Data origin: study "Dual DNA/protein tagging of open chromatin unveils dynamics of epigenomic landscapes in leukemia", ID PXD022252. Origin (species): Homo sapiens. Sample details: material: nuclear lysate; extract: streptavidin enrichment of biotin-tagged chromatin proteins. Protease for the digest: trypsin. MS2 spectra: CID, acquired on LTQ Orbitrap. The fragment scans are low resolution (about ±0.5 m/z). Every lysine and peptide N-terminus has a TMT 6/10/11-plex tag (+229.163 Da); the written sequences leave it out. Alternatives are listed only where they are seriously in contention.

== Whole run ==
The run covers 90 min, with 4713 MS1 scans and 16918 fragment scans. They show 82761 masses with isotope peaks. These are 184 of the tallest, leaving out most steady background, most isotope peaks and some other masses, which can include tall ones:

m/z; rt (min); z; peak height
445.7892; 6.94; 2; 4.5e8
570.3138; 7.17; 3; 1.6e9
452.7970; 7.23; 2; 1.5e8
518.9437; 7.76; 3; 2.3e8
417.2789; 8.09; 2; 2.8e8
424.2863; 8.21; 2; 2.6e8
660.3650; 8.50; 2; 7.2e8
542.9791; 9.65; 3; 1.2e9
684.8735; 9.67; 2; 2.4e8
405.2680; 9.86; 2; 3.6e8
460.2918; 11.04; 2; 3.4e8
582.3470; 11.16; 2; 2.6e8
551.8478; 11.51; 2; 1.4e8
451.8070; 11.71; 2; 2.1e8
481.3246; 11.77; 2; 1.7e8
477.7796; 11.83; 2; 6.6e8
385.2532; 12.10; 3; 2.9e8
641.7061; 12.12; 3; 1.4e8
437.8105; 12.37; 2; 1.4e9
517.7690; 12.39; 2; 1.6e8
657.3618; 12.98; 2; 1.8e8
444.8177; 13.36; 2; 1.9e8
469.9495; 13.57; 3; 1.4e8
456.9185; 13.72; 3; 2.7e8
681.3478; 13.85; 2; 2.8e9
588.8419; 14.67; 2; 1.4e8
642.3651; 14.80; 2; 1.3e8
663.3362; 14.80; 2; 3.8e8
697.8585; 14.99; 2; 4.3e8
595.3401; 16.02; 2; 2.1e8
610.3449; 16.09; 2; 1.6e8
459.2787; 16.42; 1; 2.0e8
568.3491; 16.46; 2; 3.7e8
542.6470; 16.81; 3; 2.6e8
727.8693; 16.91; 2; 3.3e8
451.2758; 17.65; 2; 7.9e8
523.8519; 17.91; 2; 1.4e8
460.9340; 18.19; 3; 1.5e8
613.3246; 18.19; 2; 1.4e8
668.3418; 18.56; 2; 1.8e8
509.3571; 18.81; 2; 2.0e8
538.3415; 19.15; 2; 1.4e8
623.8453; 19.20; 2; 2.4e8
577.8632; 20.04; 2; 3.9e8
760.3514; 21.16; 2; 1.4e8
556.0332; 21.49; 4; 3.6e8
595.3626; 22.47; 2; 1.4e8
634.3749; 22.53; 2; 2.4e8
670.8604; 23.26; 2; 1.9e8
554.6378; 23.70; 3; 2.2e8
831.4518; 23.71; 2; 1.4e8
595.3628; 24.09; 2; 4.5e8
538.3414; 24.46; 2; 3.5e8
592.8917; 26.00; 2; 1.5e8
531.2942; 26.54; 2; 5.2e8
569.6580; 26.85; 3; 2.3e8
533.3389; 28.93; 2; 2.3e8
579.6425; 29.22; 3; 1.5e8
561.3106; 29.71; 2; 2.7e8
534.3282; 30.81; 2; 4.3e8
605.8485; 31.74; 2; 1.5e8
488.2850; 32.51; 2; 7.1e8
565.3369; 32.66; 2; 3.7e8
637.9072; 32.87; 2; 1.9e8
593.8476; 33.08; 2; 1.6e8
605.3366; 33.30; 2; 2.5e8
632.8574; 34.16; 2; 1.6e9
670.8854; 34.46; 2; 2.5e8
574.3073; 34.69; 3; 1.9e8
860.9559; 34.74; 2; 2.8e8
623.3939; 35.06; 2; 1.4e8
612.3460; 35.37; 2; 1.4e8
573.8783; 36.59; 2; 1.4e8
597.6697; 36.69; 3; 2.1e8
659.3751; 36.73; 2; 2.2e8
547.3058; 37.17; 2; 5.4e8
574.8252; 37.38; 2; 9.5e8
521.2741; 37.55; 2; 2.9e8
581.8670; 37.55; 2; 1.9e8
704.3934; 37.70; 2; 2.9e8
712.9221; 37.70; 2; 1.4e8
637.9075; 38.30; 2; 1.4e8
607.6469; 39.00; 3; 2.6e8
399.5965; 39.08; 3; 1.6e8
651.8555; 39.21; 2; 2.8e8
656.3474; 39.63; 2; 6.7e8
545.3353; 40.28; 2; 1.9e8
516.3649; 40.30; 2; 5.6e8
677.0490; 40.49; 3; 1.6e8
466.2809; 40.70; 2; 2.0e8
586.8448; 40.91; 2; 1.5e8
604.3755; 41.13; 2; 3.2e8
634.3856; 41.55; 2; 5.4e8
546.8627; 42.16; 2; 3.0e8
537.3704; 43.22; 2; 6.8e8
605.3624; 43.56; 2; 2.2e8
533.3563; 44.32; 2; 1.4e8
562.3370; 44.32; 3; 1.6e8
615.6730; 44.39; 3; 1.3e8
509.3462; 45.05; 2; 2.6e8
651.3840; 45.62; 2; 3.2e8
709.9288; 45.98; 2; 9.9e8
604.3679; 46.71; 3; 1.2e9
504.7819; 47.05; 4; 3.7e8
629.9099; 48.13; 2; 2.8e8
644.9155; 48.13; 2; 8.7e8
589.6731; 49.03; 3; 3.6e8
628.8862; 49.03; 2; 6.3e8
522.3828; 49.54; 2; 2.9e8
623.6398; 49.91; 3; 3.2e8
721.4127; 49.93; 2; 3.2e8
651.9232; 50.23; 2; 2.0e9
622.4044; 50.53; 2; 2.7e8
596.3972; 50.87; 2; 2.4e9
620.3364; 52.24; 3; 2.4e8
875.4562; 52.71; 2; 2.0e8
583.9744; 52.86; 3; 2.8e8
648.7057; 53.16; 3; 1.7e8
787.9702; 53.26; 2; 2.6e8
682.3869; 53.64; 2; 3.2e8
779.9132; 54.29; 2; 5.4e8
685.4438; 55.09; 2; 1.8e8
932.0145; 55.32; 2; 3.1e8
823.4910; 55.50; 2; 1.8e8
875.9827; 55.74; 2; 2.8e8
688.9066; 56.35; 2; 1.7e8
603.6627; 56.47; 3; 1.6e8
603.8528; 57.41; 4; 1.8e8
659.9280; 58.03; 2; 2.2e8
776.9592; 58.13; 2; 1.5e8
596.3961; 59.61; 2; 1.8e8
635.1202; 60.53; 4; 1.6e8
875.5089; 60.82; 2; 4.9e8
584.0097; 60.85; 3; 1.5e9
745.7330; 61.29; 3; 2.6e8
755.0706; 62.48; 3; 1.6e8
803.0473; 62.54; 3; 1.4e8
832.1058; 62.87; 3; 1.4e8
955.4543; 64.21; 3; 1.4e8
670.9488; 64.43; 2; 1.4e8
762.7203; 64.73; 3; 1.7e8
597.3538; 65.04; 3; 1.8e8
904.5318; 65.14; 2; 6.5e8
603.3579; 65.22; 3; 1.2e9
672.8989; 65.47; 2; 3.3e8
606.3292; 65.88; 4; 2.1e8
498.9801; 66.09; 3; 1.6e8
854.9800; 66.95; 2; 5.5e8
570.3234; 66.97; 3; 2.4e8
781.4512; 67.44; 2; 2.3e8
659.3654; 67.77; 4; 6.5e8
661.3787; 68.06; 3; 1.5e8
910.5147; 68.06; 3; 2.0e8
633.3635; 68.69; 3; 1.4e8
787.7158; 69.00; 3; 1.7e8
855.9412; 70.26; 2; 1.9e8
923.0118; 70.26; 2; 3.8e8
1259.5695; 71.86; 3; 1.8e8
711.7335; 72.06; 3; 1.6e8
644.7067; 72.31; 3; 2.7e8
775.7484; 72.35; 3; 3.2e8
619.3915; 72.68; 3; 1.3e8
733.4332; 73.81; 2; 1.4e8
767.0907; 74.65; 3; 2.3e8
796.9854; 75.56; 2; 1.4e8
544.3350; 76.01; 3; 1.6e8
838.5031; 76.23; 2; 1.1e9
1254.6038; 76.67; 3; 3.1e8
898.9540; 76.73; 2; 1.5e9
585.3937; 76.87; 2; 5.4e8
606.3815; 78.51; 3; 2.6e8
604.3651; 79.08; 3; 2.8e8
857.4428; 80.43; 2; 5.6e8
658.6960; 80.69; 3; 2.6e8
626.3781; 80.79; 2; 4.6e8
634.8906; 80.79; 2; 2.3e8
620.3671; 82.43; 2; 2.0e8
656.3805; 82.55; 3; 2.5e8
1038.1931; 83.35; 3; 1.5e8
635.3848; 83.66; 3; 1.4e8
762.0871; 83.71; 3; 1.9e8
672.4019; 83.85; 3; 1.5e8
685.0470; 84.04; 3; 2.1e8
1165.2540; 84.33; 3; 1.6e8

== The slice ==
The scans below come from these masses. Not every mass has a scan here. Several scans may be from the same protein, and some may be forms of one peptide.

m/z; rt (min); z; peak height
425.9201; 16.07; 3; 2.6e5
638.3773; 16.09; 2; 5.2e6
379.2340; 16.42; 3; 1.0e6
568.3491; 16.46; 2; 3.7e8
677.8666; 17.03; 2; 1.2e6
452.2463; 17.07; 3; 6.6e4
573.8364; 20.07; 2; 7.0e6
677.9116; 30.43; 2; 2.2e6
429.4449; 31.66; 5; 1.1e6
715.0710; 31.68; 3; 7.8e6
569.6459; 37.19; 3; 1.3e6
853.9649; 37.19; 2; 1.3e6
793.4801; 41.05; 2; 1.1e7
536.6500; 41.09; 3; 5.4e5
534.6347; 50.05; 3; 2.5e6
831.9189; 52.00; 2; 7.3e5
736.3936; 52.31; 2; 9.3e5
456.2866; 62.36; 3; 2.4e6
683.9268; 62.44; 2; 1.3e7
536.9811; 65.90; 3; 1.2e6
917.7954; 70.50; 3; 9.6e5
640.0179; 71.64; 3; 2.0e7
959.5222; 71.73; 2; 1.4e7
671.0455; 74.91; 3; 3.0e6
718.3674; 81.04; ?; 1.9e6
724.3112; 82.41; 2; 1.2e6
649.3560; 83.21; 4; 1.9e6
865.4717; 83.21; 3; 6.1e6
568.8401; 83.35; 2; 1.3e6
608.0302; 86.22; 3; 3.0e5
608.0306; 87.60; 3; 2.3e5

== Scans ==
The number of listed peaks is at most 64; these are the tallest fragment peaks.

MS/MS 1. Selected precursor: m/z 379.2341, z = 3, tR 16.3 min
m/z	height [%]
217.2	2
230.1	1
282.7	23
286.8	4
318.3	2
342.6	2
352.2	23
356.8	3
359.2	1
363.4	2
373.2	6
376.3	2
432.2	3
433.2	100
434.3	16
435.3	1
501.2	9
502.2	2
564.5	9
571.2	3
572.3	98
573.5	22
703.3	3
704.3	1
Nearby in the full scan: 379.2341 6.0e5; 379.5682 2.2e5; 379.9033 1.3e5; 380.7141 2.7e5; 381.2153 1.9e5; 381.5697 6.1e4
Sequences that fit:
1. VTAAMGK | almost certain
Fragment ions: y2++ 217.2 | y3++ 282.7 | b4++ 286.8 | b5++ 352.2 | p-H2O+++ 373.2 | y1+ 376.3 | y2+ 433.2 | y2+ 13C 434.3 | b3+ 501.2 | b3+ 13C 502.2 | y3+ 564.5 | b4+ 572.3 | b4+ 13C 573.5 | b5+ 703.3 | b5+ 13C 704.3

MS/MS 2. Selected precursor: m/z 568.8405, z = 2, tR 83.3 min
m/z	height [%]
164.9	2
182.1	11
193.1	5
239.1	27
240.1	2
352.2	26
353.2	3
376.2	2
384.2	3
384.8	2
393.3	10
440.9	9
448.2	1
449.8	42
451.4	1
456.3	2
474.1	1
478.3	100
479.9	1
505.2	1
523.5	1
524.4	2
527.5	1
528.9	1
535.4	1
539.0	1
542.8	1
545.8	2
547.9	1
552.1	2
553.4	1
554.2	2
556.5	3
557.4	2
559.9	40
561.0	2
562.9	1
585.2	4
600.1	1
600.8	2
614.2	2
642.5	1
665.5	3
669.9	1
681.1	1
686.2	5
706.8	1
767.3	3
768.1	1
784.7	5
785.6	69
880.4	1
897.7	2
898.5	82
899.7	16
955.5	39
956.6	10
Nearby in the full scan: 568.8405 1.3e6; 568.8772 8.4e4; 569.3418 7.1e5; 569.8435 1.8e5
Sequences that fit:
1. LLETVLGY | almost certain
Fragment ions: y1+ 182.1 | y2+ 239.1 | y3+ 352.2 | y3+ 13C 353.2 | b2+ 456.3 | p-H2O++ 559.9 | b5+ 785.6 | b6+ 898.5 | b6+ 13C 899.7 | b7+ 955.5 | b7+ 13C 956.6

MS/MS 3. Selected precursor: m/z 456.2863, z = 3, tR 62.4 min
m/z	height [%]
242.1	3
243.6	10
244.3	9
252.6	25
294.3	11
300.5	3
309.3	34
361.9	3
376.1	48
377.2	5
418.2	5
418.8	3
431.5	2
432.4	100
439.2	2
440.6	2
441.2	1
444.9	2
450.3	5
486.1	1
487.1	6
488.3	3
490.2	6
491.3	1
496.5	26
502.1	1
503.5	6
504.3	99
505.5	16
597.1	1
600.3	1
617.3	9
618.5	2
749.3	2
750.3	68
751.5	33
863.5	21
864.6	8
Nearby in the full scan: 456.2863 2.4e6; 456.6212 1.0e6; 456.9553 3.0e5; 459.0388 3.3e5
Sequences that fit:
1. LFPYIQK | almost certain
Fragment ions: y2++ 252.6 | b3++ 294.3 | y3++ 309.3 | y1+ 376.1 | y1+ 13C 377.2 | b5++ 432.4 | p-H2O+++ 450.3 | b2+ 490.2 | b2+ 13C 491.3 | b6++ 496.5 | y2+ 504.3 | y2+ 13C 505.5 | y3+ 617.3 | b4+ 750.3 | b4+ 13C 751.5 | b5+ 863.5 | b5+ 13C 864.6

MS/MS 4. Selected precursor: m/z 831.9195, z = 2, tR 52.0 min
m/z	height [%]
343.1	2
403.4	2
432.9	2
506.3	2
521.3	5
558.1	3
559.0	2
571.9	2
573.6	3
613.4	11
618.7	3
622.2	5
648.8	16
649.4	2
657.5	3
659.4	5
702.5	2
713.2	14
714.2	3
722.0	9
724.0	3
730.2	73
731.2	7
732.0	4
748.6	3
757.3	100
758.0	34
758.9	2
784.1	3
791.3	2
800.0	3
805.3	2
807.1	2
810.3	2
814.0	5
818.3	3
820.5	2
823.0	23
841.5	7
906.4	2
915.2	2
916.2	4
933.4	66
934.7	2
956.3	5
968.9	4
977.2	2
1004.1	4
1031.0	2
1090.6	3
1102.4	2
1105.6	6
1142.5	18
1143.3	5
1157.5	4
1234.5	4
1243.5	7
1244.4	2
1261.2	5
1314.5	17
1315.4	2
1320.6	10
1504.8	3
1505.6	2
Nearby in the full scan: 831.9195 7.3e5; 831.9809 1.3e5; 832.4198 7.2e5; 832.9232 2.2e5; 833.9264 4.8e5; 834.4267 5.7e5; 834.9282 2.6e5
Sequences that fit:
1. ISQTAPEWTAQAM | almost certain
Fragment ions: b1+ 343.1 | y5+ 521.3 | b3+ 558.1 | b4+ 659.4 | b5-NH3+ 713.2 | b5-NH3+ 13C 714.2 | b5+ 730.2 | b5+ 13C 731.2 | y7-H2O+ 818.3 | p-H2O++ 823.0 | y8+ 933.4 | b7+ 956.3 | y10+ 1105.6 | b8+ 1142.5 | b9+ 1243.5 | b9+ 13C 1244.4 | b10+ 1314.5 | b10+ 13C 1315.4 | y12+ 1320.6

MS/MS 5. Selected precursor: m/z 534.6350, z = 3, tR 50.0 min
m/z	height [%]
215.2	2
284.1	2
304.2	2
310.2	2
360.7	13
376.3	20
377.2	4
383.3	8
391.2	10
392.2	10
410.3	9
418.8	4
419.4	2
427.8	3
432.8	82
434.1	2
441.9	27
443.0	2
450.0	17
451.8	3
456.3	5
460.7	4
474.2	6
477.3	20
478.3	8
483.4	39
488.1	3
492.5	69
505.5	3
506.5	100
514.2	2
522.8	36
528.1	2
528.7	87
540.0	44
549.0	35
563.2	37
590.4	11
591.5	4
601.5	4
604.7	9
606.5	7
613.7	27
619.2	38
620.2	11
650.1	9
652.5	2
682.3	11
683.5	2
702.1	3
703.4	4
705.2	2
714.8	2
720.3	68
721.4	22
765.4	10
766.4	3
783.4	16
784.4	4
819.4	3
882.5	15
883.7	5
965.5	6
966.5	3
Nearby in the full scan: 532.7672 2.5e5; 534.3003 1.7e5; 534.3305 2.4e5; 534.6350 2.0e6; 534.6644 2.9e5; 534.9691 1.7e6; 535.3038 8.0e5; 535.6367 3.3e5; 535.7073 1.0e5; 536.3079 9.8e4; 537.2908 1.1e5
Sequences that fit:
1. LLPETVTIDSER | almost certain
Fragment ions: y2+ 304.2 | y5++ 310.2 | y6++ 360.7 | y3+ 391.2 | y7++ 410.3 | b6-H2O++ 432.8 | b6++ 441.9 | b2+ 456.3 | y8++ 460.7 | b7-H2O++ 483.4 | y4-H2O+ 488.1 | b7++ 492.5 | p-H2O+++ 528.7 | b8-H2O++ 540.0 | b8++ 549.0 | b9++ 606.5 | y5+ 619.2 | y5+ 13C 620.2 | b10++ 650.1 | b4+ 682.3 | b4+ 13C 683.5 | y6+ 720.3 | y6+ 13C 721.4 | b5-H2O+ 765.4 | b5-H2O+ 13C 766.4 | b5+ 783.4 | b5+ 13C 784.4 | y7+ 819.4 | b6+ 882.5 | b6+ 13C 883.7 | b7-H2O+ 965.5 | b7-H2O+ 13C 966.5

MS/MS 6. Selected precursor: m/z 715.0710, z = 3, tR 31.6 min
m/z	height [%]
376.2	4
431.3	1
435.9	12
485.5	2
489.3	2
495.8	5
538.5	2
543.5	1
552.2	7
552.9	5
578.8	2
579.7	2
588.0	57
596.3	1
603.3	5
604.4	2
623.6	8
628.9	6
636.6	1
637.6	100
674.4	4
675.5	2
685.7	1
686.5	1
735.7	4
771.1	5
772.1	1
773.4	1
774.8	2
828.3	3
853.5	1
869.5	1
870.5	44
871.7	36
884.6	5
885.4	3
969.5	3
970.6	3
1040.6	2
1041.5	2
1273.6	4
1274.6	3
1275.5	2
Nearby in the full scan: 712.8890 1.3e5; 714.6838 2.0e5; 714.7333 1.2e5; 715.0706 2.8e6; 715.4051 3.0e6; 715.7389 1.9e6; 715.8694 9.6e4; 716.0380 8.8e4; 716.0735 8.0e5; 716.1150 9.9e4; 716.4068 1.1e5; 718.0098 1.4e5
Sequences that fit:
1. NHDHQEIAVPVANLK | almost certain
Fragment ions: y1+ 376.2 | y6++ 435.9 | y2+ 489.3 | b6++ 495.8 | b7++ 552.2 | b8-H2O++ 578.8 | b8++ 588.0 | y3+ 603.3 | y3+ 13C 604.4 | b9++ 637.6 | y4+ 674.4 | y4+ 13C 675.5 | b12++ 771.1 | y5+ 773.4 | y6+ 870.5 | b14++ 884.6 | y7+ 969.5 | b9+ 1273.6 | b9+ 13C 1274.6

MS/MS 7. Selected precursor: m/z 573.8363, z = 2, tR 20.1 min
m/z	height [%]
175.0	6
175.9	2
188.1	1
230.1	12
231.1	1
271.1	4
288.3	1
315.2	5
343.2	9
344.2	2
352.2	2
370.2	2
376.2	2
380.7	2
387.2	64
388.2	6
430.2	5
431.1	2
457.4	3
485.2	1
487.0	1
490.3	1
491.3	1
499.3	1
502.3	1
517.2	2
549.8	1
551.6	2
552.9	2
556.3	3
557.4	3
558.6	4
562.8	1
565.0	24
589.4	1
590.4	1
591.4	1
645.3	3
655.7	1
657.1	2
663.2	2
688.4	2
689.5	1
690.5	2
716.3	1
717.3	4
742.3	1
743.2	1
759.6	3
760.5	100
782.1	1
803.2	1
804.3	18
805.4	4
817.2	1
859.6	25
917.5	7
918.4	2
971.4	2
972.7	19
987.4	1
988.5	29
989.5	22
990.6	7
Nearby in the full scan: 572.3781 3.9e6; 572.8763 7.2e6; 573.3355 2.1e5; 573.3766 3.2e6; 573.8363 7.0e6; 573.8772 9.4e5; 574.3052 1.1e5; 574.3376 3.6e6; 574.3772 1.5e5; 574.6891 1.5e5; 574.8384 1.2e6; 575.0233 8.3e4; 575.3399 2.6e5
Sequences that fit:
1. LSSQDVLR | almost certain
Fragment ions: y1+ 175.0 | y2-NH3+ 271.1 | a1+ 315.2 | b1+ 343.2 | y3+ 387.2 | y3+ 13C 388.2 | b2+ 430.2 | b2+ 13C 431.1 | b3+ 517.2 | p-H2O++ 565.0 | b4+ 645.3 | y6+ 717.3 | b5+ 760.5 | y7+ 804.3 | y7+ 13C 805.4 | b6+ 859.6 | b7+ 972.7

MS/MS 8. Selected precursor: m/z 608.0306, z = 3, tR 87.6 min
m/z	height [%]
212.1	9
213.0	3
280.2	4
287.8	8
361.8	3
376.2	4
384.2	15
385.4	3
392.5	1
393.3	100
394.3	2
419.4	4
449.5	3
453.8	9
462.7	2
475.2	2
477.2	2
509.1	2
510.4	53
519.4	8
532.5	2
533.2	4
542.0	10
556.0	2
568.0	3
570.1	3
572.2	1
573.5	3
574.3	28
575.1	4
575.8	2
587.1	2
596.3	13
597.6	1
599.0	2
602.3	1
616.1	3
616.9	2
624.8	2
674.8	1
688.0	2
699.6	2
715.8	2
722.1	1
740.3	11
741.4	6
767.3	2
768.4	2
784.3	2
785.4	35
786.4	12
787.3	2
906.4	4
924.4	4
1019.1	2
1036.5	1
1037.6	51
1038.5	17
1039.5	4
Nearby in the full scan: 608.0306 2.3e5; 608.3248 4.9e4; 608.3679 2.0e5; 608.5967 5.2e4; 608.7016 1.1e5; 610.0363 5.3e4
Sequences that fit:
1. NPVSLPSLPNPTK | almost certain
Fragment ions: y3++ 287.8 | y1+ 376.2 | y5++ 393.3 | b6++ 419.4 | b7-H2O++ 453.8 | y2+ 477.2 | b8-H2O++ 510.4 | b8++ 519.4 | y8++ 542.0 | b9++ 568.0 | y3+ 574.3 | b10++ 624.8 | b5+ or y12++ 740.3 | y5-H2O+ 767.3 | y5+ 785.4 | y5+ 13C 786.4 | b7-H2O+ 906.4 | b7+ 924.4 | b8+ 1037.6 | b8+ 13C 1038.5

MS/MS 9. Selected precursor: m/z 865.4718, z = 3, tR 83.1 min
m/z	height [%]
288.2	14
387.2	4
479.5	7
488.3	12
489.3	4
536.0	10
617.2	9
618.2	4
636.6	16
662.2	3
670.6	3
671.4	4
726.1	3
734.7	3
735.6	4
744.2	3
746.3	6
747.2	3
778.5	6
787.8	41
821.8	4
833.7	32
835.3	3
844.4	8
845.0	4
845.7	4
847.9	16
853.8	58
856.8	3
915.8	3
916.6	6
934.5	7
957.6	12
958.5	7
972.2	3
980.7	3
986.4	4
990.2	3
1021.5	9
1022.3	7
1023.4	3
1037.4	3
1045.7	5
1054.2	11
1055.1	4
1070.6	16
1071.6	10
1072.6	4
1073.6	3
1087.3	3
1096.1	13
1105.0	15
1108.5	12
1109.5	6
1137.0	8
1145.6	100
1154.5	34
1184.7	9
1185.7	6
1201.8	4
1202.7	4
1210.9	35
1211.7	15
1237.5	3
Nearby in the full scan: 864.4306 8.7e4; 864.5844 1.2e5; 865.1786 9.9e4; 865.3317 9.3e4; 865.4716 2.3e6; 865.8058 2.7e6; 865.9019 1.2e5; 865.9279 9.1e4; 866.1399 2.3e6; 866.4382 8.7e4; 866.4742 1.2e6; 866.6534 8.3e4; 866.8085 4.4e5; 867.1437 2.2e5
Sequences that fit:
1. SILTSLLLNSSQSSTSEETVLR | almost certain
Fragment ions: y2+ 288.2 | y3+ 387.2 | y4+ 488.3 | y4+ 13C 489.3 | b8++ 536.0 | y5+ 617.2 | y5+ 13C 618.2 | b10++ 636.6 | y12++ 662.2 | y6+ 746.3 | y6+ 13C 747.2 | b13++ 787.8 | b6+ 844.4 | y8+ 934.5 | b7+ 957.6 | b7+ 13C 958.5 | y9+ 1021.5 | y9+ 13C 1022.3 | b18++ 1054.2 | b8+ 1070.6 | b8+ 13C 1071.6 | b19-H2O++ or b19-NH3++ 1096.1 | b19++ 1105.0 | y10+ 1108.5 | y10+ 13C 1109.5 | b20++ 1154.5 | b9+ 1184.7 | b9+ 13C 1185.7 | b21++ 1210.9

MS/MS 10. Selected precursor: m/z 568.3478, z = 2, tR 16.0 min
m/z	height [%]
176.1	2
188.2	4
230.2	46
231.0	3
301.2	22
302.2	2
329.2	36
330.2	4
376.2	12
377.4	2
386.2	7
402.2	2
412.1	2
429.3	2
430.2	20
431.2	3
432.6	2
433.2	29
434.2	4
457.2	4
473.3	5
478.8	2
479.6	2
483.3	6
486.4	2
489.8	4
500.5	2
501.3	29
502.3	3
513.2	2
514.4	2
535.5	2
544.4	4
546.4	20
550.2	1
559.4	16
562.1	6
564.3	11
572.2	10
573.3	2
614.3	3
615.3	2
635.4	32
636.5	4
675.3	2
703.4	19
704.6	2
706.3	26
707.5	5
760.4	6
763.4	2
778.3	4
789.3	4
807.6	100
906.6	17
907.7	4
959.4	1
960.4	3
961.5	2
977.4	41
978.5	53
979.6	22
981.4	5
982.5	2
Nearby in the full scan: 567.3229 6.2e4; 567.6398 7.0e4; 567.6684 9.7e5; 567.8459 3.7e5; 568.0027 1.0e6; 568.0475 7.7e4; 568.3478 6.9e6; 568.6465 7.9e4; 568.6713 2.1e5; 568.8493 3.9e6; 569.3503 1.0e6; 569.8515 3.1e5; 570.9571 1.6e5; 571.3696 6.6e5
The same neutral mass as scan 1, in a different charge state and at about the same time. Shared peaks include that scan's b3+, b4+, b5+, y1+, y2+ and y3+.
Sequences that fit:
1. VTAAMGK | almost certain
Fragment ions: a1+ 301.2 | b1+ 329.2 | y1+ 376.2 | y1+ 13C 377.4 | a2+ 402.2 | b2+ 430.2 | b2+ 13C 431.2 | y2+ 433.2 | y2+ 13C 434.2 | a3+ 473.3 | b3-H2O+ 483.3 | b3+ 501.3 | b3+ 13C 502.3 | a4+ 544.4 | y3-H2O+ 546.4 | p-H2O++ 559.4 | y3+ 564.3 | b4+ 572.2 | b4+ 13C 573.3 | y4+ 635.4 | y4+ 13C 636.5 | b5+ 703.4 | b5+ 13C 704.6 | y5+ 706.3 | y5+ 13C 707.5 | b6+ 760.4 | y6-H2O+ 789.3 | y6+ 807.6

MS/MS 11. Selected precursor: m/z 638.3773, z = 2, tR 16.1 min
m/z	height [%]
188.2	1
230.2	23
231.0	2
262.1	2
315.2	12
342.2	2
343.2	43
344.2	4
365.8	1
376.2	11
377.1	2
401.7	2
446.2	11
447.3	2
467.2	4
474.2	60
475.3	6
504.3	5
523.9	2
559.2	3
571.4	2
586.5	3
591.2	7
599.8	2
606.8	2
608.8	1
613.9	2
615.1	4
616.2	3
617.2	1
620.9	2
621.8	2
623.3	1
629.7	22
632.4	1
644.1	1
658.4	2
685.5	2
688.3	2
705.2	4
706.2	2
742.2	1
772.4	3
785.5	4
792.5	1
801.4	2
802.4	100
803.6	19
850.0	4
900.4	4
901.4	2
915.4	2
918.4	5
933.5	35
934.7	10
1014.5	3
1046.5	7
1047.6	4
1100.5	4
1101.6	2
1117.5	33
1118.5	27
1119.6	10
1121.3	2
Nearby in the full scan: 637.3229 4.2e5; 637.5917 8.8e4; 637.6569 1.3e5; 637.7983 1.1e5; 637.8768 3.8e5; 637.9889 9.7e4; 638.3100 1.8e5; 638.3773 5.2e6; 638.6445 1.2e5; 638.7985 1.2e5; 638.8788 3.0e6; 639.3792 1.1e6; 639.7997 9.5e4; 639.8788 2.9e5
Sequences that fit:
1. LMPNSQK | almost certain
Fragment ions: a1+ 315.2 | b1+ 343.2 | y1+ 376.2 | y1+ 13C 377.1 | y5++ 401.7 | a2+ 446.2 | y6++ 467.2 | b2+ 474.2 | b2+ 13C 475.3 | y2+ 504.3 | y3+ 591.2 | b4+ 685.5 | y4-NH3+ 688.3 | y4+ 705.2 | y4+ 13C 706.2 | b5+ 772.4 | y5-NH3+ 785.5 | y5+ 802.4 | b6+ 900.4 | b6+ 13C 901.4 | y6+ 933.5

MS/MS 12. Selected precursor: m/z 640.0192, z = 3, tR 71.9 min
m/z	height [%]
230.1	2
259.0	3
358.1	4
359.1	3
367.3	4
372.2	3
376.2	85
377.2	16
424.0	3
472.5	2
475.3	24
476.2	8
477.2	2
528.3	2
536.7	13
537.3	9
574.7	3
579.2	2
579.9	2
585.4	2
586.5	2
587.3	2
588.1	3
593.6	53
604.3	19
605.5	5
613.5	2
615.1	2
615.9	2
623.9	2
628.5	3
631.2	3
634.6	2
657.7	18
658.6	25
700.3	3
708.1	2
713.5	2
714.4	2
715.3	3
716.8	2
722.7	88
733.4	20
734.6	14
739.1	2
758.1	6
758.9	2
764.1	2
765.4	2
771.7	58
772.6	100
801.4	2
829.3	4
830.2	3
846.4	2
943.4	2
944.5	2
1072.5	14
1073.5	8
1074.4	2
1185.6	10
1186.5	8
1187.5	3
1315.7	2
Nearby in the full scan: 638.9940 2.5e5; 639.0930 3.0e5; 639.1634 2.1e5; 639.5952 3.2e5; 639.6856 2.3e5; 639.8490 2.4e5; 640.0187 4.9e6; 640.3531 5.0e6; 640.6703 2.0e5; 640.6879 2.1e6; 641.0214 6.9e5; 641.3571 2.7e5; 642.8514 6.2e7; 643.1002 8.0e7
Sequences that fit:
1. IEDLENEIEEVK | almost certain
Fragment ions: y4++ 367.3 | y1+ 376.2 | y1+ 13C 377.2 | y2+ 475.3 | y2+ 13C 476.2 | b8++ 593.6 | y3+ 604.3 | b4+ 700.3 | b10++ 722.7 | y4+ 733.4 | b11++ 771.7 | b5+ 829.3 | b5+ 13C 830.2 | b6+ 943.4 | b6+ 13C 944.5 | b7+ 1072.5 | b7+ 13C 1073.5 | b8+ 1185.6 | b8+ 13C 1186.5

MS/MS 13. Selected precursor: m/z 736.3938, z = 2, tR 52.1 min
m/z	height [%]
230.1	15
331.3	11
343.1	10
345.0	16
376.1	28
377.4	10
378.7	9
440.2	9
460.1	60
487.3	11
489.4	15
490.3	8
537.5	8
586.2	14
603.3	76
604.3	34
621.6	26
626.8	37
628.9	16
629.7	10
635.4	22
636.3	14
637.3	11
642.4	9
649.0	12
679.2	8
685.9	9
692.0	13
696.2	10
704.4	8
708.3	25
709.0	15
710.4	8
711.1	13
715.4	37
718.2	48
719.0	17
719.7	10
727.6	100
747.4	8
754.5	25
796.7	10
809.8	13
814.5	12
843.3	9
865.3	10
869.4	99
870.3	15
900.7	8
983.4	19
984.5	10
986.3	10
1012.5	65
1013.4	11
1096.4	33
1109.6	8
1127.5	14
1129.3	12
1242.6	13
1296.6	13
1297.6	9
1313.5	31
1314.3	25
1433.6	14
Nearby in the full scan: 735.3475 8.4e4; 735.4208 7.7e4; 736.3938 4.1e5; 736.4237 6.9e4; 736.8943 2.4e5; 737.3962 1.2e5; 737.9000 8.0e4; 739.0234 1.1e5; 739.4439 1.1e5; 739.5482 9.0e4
Sequences that fit:
1. DDFFDNIK | almost certain
Fragment ions: b1+ 345.0 | y1+ 376.1 | b2+ 460.1 | y2+ 489.4 | y3-NH3+ 586.2 | y3+ 603.3 | y3+ 13C 604.3 | y4+ 718.2 | p-H2O++ 727.6 | y5+ 865.3 | b5+ 869.4 | b5+ 13C 870.3 | b6+ 983.4 | b6+ 13C 984.5 | y6+ 1012.5 | y6+ 13C 1013.4 | b7+ 1096.4 | y7+ 1127.5

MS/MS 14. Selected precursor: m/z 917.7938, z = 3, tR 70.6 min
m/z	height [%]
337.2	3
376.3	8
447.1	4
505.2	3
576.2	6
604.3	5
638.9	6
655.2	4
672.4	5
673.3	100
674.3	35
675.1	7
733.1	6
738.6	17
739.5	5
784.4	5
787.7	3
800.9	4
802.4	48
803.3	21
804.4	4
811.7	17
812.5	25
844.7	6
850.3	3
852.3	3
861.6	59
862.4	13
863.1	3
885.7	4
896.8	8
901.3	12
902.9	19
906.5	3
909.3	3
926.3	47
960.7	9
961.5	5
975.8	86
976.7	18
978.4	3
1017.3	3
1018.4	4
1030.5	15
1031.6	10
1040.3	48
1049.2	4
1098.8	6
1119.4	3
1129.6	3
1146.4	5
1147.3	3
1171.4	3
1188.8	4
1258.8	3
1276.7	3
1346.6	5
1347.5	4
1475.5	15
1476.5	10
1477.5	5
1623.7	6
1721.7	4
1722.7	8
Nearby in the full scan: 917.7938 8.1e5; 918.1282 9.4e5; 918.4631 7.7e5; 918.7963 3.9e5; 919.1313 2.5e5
Sequences that fit:
1. SGPDFGGLGEEAEFVEVEPEAK | almost certain
Fragment ions: y4++ 337.2 | y1+ 376.3 | y2+ 447.1 | y3+ 576.2 | y4-H2O+ 655.2 | y4+ 673.3 | y4+ 13C 674.3 | b5+ 733.1 | y11++ or b13++ 738.6 | y5-H2O+ 784.4 | y5+ 802.4 | b14++ 811.7 | b15-H2O++ 852.3 | b15++ 861.6 | y14++ 896.8 | y6+ 901.3 | b16++ 926.3 | b8+ 960.7 | b8+ 13C 961.5 | b17++ 975.8 | b9+ 1017.3 | y7+ 1030.5 | y7+ 13C 1031.6 | b18++ 1040.3 | y8+ 1129.6 | b10+ 1146.4 | b10+ 13C 1147.3 | y9+ 1276.7 | b12+ 1346.6 | b12+ 13C 1347.5 | b13+ 1475.5 | b15+ 1721.7

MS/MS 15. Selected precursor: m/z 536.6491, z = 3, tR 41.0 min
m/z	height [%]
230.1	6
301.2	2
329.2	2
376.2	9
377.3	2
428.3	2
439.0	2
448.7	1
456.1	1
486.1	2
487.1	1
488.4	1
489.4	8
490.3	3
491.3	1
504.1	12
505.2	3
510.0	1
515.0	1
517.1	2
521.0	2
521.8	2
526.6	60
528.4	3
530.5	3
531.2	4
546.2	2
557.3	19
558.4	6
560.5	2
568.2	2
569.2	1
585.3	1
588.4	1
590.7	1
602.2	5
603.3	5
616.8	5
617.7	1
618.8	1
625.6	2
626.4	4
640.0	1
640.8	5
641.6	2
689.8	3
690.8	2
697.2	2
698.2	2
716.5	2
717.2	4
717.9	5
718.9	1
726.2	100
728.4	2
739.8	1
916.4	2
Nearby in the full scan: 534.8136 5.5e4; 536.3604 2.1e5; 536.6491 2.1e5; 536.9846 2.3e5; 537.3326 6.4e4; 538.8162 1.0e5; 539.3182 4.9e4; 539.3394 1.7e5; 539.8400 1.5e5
Sequences that fit:
1. VVESGGPEILK + a sodium ion in place of a proton (+21.982 Da) (site open) | highly likely
Fragment ions: y1+ 376.2 | y1+ 13C 377.3 | y2+ 489.4 | y2+ 13C 490.3 | b8++ 504.1 | y8++ 526.6 | b3+ 557.3 | b3+ 13C 558.4 | b9++ 560.5 | y3+ 602.2 | b10++ 616.8 | b4-H2O+ 626.4

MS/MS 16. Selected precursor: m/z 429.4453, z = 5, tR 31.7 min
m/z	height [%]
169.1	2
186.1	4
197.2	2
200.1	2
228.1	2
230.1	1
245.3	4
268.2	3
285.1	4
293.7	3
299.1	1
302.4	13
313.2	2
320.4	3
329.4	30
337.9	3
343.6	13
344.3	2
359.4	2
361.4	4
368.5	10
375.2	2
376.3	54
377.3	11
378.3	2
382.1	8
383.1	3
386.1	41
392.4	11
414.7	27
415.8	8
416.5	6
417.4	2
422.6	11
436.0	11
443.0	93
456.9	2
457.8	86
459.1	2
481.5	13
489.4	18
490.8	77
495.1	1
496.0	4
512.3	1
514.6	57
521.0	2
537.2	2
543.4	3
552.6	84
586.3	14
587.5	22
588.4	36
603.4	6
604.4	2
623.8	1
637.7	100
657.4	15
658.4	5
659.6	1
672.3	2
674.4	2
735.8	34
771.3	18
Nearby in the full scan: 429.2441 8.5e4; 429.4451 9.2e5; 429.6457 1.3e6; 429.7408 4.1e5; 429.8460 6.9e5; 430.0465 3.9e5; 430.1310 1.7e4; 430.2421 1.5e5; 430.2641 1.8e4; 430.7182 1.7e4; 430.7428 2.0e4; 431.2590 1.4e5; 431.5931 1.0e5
Same neutral mass as scan 6, in a different charge state and at about the same time. The peaks in common include that scan's b6++, b9++, b12++, y1+, y2+, y3+ and y6++.
Sequences that fit:
1. NHDHQEIAVPVANLK | almost certain
Fragment ions: y2++ 245.3 | y3++ 302.4 | y4++ 337.9 | b7+++ 368.5 | y1+ 376.3 | y1+ 13C 377.3 | b8+++ 392.4 | y6++ 436.0 | b10+++ 457.8 | y2+ 489.4 | b11+++ 490.8 | b6++ 496.0 | b12+++ 514.6 | b7++ or b13+++ 552.6 | y3-NH3+ 586.3 | y3+ 603.4 | y3+ 13C 604.4 | b9++ 637.7 | y4-NH3+ 657.4 | y4-NH3+ 13C 658.4 | b11++ 735.8 | b12++ 771.3

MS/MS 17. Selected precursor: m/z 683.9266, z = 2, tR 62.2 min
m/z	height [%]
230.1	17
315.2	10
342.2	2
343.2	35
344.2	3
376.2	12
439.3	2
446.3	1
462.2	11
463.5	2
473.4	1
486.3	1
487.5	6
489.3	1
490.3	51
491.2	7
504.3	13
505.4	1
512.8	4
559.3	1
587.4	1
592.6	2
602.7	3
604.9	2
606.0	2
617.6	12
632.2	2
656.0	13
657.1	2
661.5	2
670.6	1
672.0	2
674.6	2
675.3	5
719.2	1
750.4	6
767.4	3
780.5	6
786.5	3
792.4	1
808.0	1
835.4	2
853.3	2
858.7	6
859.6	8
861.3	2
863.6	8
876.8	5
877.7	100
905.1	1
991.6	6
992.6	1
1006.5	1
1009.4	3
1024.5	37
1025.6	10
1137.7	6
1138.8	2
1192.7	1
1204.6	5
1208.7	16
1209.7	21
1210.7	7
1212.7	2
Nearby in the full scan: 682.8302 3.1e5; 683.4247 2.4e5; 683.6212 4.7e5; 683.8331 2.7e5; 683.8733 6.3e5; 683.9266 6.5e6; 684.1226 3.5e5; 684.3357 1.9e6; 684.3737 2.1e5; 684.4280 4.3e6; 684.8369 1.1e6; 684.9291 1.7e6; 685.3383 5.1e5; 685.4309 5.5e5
The same neutral mass as scan 3, in a different charge state and at about the same time. Shared peaks include scan 3's b2+, b4+, b5+, y1+, y2+ and y3+.
Sequences that fit:
1. LFPYIQK | almost certain
Fragment ions: a1+ 315.2 | b1+ 343.2 | y1+ 376.2 | y5++ 439.3 | a2+ 462.2 | b2+ 490.3 | b2+ 13C 491.2 | y2+ 504.3 | y2+ 13C 505.4 | y6++ 512.8 | y3+ 617.6 | b4+ 750.4 | y4+ 780.5 | a5+ 835.4 | y5-H2O+ 859.6 | b5+ 863.6 | y5+ 877.7 | b6+ 991.6 | b6+ 13C 992.6 | y6+ 1024.5 | y6+ 13C 1025.6

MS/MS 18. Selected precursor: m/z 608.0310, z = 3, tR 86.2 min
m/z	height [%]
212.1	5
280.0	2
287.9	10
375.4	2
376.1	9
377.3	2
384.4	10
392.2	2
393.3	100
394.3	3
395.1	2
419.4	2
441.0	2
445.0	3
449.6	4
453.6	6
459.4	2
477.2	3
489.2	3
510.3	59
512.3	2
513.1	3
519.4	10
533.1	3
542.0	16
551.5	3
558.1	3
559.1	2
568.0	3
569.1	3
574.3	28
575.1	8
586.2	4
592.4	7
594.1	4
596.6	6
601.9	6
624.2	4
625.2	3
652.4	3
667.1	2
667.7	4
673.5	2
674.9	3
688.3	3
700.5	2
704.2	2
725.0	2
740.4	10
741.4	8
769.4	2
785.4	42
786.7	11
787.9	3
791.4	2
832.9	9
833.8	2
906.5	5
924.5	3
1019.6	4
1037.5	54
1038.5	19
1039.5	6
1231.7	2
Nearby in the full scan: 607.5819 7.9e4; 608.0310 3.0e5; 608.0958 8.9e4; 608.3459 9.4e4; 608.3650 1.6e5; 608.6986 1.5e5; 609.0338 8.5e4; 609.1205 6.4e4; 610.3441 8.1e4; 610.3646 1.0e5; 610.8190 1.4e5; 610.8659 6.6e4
The same precursor as scan 8. The peaks in common include that scan's b8++, y1+, y2+, y3+, y3++, y5+, y5++ and y8++.
Sequences that fit:
1. NPVSLPSLPNPTK | almost certain
Fragment ions: y3++ 287.9 | y1+ 376.1 | y1+ 13C 377.3 | y5++ 393.3 | b7-H2O++ 453.6 | y2+ 477.2 | b8-H2O++ 510.3 | a3+ 512.3 | b8++ 519.4 | y8++ 542.0 | y3+ 574.3 | y3+ 13C 575.1 | y4+ 688.3 | b5+ 740.4 | y5+ 785.4 | b7+ 924.5 | b8+ 1037.5 | b8+ 13C 1038.5

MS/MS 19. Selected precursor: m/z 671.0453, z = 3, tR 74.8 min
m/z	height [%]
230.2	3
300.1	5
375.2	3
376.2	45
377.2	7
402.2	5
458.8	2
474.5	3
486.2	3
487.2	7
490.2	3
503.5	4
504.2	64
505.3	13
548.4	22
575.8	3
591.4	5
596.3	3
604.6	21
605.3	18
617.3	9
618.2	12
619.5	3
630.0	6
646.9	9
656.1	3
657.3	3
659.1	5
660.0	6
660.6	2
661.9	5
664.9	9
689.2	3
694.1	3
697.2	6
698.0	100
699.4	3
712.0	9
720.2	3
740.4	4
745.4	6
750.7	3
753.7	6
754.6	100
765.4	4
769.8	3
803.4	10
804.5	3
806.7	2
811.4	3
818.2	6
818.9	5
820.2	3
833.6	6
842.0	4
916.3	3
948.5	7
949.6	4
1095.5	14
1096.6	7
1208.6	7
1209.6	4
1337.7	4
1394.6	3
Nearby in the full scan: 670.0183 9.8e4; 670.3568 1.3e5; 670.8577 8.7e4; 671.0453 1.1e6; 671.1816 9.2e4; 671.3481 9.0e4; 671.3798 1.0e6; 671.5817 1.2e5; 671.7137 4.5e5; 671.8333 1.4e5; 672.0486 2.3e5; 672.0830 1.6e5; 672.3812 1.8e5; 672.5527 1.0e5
Sequences that fit:
1. FIQSQDFLEGLQK | almost certain
Fragment ions: y1+ 376.2 | y5++ 402.2 | y6++ 458.8 | y2-H2O+ 486.2 | y2-NH3+ 487.2 | b2+ 490.2 | y2+ 504.2 | y2+ 13C 505.3 | b7++ 548.4 | b8++ 604.6 | y3+ 617.3 | b3+ 618.2 | y4-NH3+ 657.3 | p-H2O+++ 664.9 | b10++ 698.0 | b11++ 754.6 | y5+ 803.4 | y5+ 13C 804.5 | b5+ 833.6 | b6+ 948.5 | b6+ 13C 949.6 | b7+ 1095.5 | b7+ 13C 1096.6 | b8+ 1208.6 | b8+ 13C 1209.6 | b9+ 1337.7 | b10+ 1394.6

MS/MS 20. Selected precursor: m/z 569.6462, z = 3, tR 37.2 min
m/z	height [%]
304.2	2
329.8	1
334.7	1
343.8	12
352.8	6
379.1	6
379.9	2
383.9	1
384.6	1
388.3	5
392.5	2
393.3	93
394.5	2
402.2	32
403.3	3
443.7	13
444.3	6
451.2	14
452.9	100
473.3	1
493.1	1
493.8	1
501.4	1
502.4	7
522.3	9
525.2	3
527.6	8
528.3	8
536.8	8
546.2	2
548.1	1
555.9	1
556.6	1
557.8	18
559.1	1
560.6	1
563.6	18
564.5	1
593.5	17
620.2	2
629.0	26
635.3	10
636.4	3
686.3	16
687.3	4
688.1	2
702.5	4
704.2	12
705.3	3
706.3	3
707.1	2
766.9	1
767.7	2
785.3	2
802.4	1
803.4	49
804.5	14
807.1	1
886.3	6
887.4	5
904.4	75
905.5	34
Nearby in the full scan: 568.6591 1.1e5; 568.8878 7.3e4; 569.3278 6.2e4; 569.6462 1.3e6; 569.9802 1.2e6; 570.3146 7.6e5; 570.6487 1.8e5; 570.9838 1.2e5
Sequences that fit:
1. TSQGTVPTALAFER | almost certain
Fragment ions: y2+ 304.2 | b6++ 402.2 | y8-H2O++ 443.7 | y3+ 451.2 | y8++ 452.9 | y9++ 502.4 | y4+ 522.3 | b9++ 536.8 | p-H2O+++ 563.6 | b10++ 593.5 | b11++ 629.0 | y5+ 635.3 | b5-H2O+ 686.3 | b12++ 702.5 | b5+ 704.2 | b5+ 13C 705.3 | y6+ 706.3 | b6+ 803.4 | b6+ 13C 804.5 | y8+ 904.4 | y8+ 13C 905.5

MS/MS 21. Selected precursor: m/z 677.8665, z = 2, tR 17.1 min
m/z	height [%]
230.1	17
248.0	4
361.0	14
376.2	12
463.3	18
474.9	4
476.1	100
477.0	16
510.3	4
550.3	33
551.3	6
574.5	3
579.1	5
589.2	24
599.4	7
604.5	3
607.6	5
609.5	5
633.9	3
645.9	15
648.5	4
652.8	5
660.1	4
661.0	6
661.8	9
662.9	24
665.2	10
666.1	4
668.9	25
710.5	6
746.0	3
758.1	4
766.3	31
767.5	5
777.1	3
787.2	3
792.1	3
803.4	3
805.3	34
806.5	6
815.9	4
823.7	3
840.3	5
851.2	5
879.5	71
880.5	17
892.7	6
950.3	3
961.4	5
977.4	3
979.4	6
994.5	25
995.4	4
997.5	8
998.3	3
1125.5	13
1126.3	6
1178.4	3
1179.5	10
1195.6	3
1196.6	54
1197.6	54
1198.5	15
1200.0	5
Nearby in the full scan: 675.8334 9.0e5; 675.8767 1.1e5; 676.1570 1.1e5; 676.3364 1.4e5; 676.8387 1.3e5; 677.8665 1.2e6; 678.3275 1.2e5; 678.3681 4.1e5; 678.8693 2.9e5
Sequences that fit:
1. MDLSESSK | almost certain
Fragment ions: b1+ 361.0 | y1+ 376.2 | y2+ 463.3 | b2+ 476.1 | b2+ 13C 477.0 | y3+ 550.3 | y3+ 13C 551.3 | b3+ 589.2 | p-H2O++ 668.9 | y5+ 766.3 | y5+ 13C 767.5 | b5-H2O+ 787.2 | b5+ 805.3 | b5+ 13C 806.5 | y6+ 879.5 | y6+ 13C 880.5 | b7-H2O+ 961.4 | y7-NH3+ 977.4 | b7+ 979.4 | y7+ 994.5 | y7+ 13C 995.4

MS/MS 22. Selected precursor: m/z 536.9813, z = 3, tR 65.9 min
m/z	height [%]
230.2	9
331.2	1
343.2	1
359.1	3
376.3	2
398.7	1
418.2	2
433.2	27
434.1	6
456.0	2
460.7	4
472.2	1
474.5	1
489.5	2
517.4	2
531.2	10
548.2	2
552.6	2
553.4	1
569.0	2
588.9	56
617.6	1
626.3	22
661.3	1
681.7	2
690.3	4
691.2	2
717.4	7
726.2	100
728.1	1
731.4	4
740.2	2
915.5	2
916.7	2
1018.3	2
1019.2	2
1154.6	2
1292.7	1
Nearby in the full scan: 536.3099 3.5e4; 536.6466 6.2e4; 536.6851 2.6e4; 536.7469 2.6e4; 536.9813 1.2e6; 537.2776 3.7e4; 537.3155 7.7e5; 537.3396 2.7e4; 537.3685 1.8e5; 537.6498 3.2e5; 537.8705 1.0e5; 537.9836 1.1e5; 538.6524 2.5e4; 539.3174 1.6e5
Sequences that fit: no peptide assigned

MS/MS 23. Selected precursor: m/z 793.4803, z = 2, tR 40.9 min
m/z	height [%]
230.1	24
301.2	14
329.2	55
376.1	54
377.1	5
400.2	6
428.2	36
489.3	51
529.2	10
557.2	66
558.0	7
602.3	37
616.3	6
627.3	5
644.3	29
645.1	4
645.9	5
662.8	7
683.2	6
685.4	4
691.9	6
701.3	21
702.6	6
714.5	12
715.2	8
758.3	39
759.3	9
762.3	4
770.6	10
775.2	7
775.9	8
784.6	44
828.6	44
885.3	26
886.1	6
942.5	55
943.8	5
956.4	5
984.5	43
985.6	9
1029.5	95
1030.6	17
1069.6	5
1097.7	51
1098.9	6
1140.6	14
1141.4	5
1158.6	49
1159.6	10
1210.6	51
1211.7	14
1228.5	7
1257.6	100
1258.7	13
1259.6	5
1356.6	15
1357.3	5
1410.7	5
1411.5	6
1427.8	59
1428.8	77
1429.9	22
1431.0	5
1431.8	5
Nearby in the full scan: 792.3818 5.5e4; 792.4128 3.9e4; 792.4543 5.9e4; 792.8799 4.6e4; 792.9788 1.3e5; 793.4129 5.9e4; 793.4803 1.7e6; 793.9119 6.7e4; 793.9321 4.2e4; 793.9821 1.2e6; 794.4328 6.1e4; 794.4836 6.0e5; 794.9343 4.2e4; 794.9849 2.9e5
Relative to scan 15, the neutral mass is about 21.98 Da lighter. Shared peaks include scan 15's b3+, y1+, y2+ and y3+.
Sequences that fit:
1. VVESGGPEILK | almost certain
Fragment ions: a1+ 301.2 | b1+ 329.2 | y1+ 376.1 | y1+ 13C 377.1 | a2+ 400.2 | b2+ 428.2 | y2+ 489.3 | a3+ 529.2 | b3+ 557.2 | y3+ 602.3 | a4+ 616.3 | b4-NH3+ 627.3 | b4+ 644.3 | b5-H2O+ 683.2 | b5+ 701.3 | b6+ 758.3 | b6+ 13C 759.3 | p-H2O++ 784.6 | y5+ 828.6 | y6+ 885.3 | y7+ 942.5 | a8+ 956.4 | b8+ 984.5 | b8+ 13C 985.6 | y8+ 1029.5 | y8+ 13C 1030.6 | a9+ 1069.6 | b9+ 1097.7 | y9-H2O+ 1140.6 | y9+ 1158.6 | y9+ 13C 1159.6 | b10+ 1210.6 | b10+ 13C 1211.7 | y10+ 1257.6 | y10+ 13C 1258.7

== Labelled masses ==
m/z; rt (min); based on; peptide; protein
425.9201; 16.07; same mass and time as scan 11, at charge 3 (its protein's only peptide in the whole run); LMPNSQK; CDCA2 (rests on one peptide)
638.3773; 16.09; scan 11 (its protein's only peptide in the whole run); LMPNSQK; CDCA2 (rests on one peptide)
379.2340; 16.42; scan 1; VTAAMGK; RPL27
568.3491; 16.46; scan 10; VTAAMGK; RPL27
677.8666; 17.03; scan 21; MDLSESSK; QSER1
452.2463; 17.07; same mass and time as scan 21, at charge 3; MDLSESSK; QSER1
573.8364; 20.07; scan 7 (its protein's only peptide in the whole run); LSSQDVLR; KAT6A (rests on one peptide)
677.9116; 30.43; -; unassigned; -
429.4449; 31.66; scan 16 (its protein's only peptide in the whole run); NHDHQEIAVPVANLK; NPM3 (rests on one peptide)
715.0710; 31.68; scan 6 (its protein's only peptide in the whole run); NHDHQEIAVPVANLK; NPM3 (rests on one peptide)
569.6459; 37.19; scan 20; TSQGTVPTALAFER; QSER1
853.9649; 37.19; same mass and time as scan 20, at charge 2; TSQGTVPTALAFER; QSER1
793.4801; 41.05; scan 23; VVESGGPEILK; HEATR1
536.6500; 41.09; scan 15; VVESGGPEILK with a sodium ion in place of a proton (+21.982 Da) (unlocalised); HEATR1
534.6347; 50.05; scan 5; LLPETVTIDSER; C17orf75
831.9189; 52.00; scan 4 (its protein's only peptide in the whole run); ISQTAPEWTAQAM; COPS4 (rests on one peptide)
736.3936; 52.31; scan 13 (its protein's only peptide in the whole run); DDFFDNIK; SNAPC1 (rests on one peptide)
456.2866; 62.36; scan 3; LFPYIQK; HEATR1
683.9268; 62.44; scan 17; LFPYIQK; HEATR1
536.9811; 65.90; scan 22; unassigned; -
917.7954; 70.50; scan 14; SGPDFGGLGEEAEFVEVEPEAK; SAMM50
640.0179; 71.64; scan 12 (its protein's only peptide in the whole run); IEDLENEIEEVK; CENPH (rests on one peptide)
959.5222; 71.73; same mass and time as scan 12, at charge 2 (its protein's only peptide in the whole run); IEDLENEIEEVK; CENPH (rests on one peptide)
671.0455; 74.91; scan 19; FIQSQDFLEGLQK; OGFOD1
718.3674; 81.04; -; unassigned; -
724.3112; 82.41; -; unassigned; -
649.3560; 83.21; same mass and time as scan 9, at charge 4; SILTSLLLNSSQSSTSEETVLR; TRIM24
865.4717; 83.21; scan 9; SILTSLLLNSSQSSTSEETVLR; TRIM24
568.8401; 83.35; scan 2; LLETVLGY; HEATR1
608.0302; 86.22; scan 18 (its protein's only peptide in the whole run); NPVSLPSLPNPTK; ATF7IP (rests on one peptide)
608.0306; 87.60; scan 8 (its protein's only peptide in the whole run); NPVSLPSLPNPTK; ATF7IP (rests on one peptide)

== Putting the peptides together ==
- Scans 2, 3, 15, 17 and 23: 3 peptides of HEAT repeat-containing protein 1 (HEATR1, Q9H583). These scans cover residues 242-248, 1534-1544 and 1550-1557 of its 2144 residues.
- Scans 20 and 21: 2 peptides of Glutamine and serine-rich protein 1 (QSER1, Q2KHR3). These scans cover residues 104-117 and 796-803 of its 1735 residues.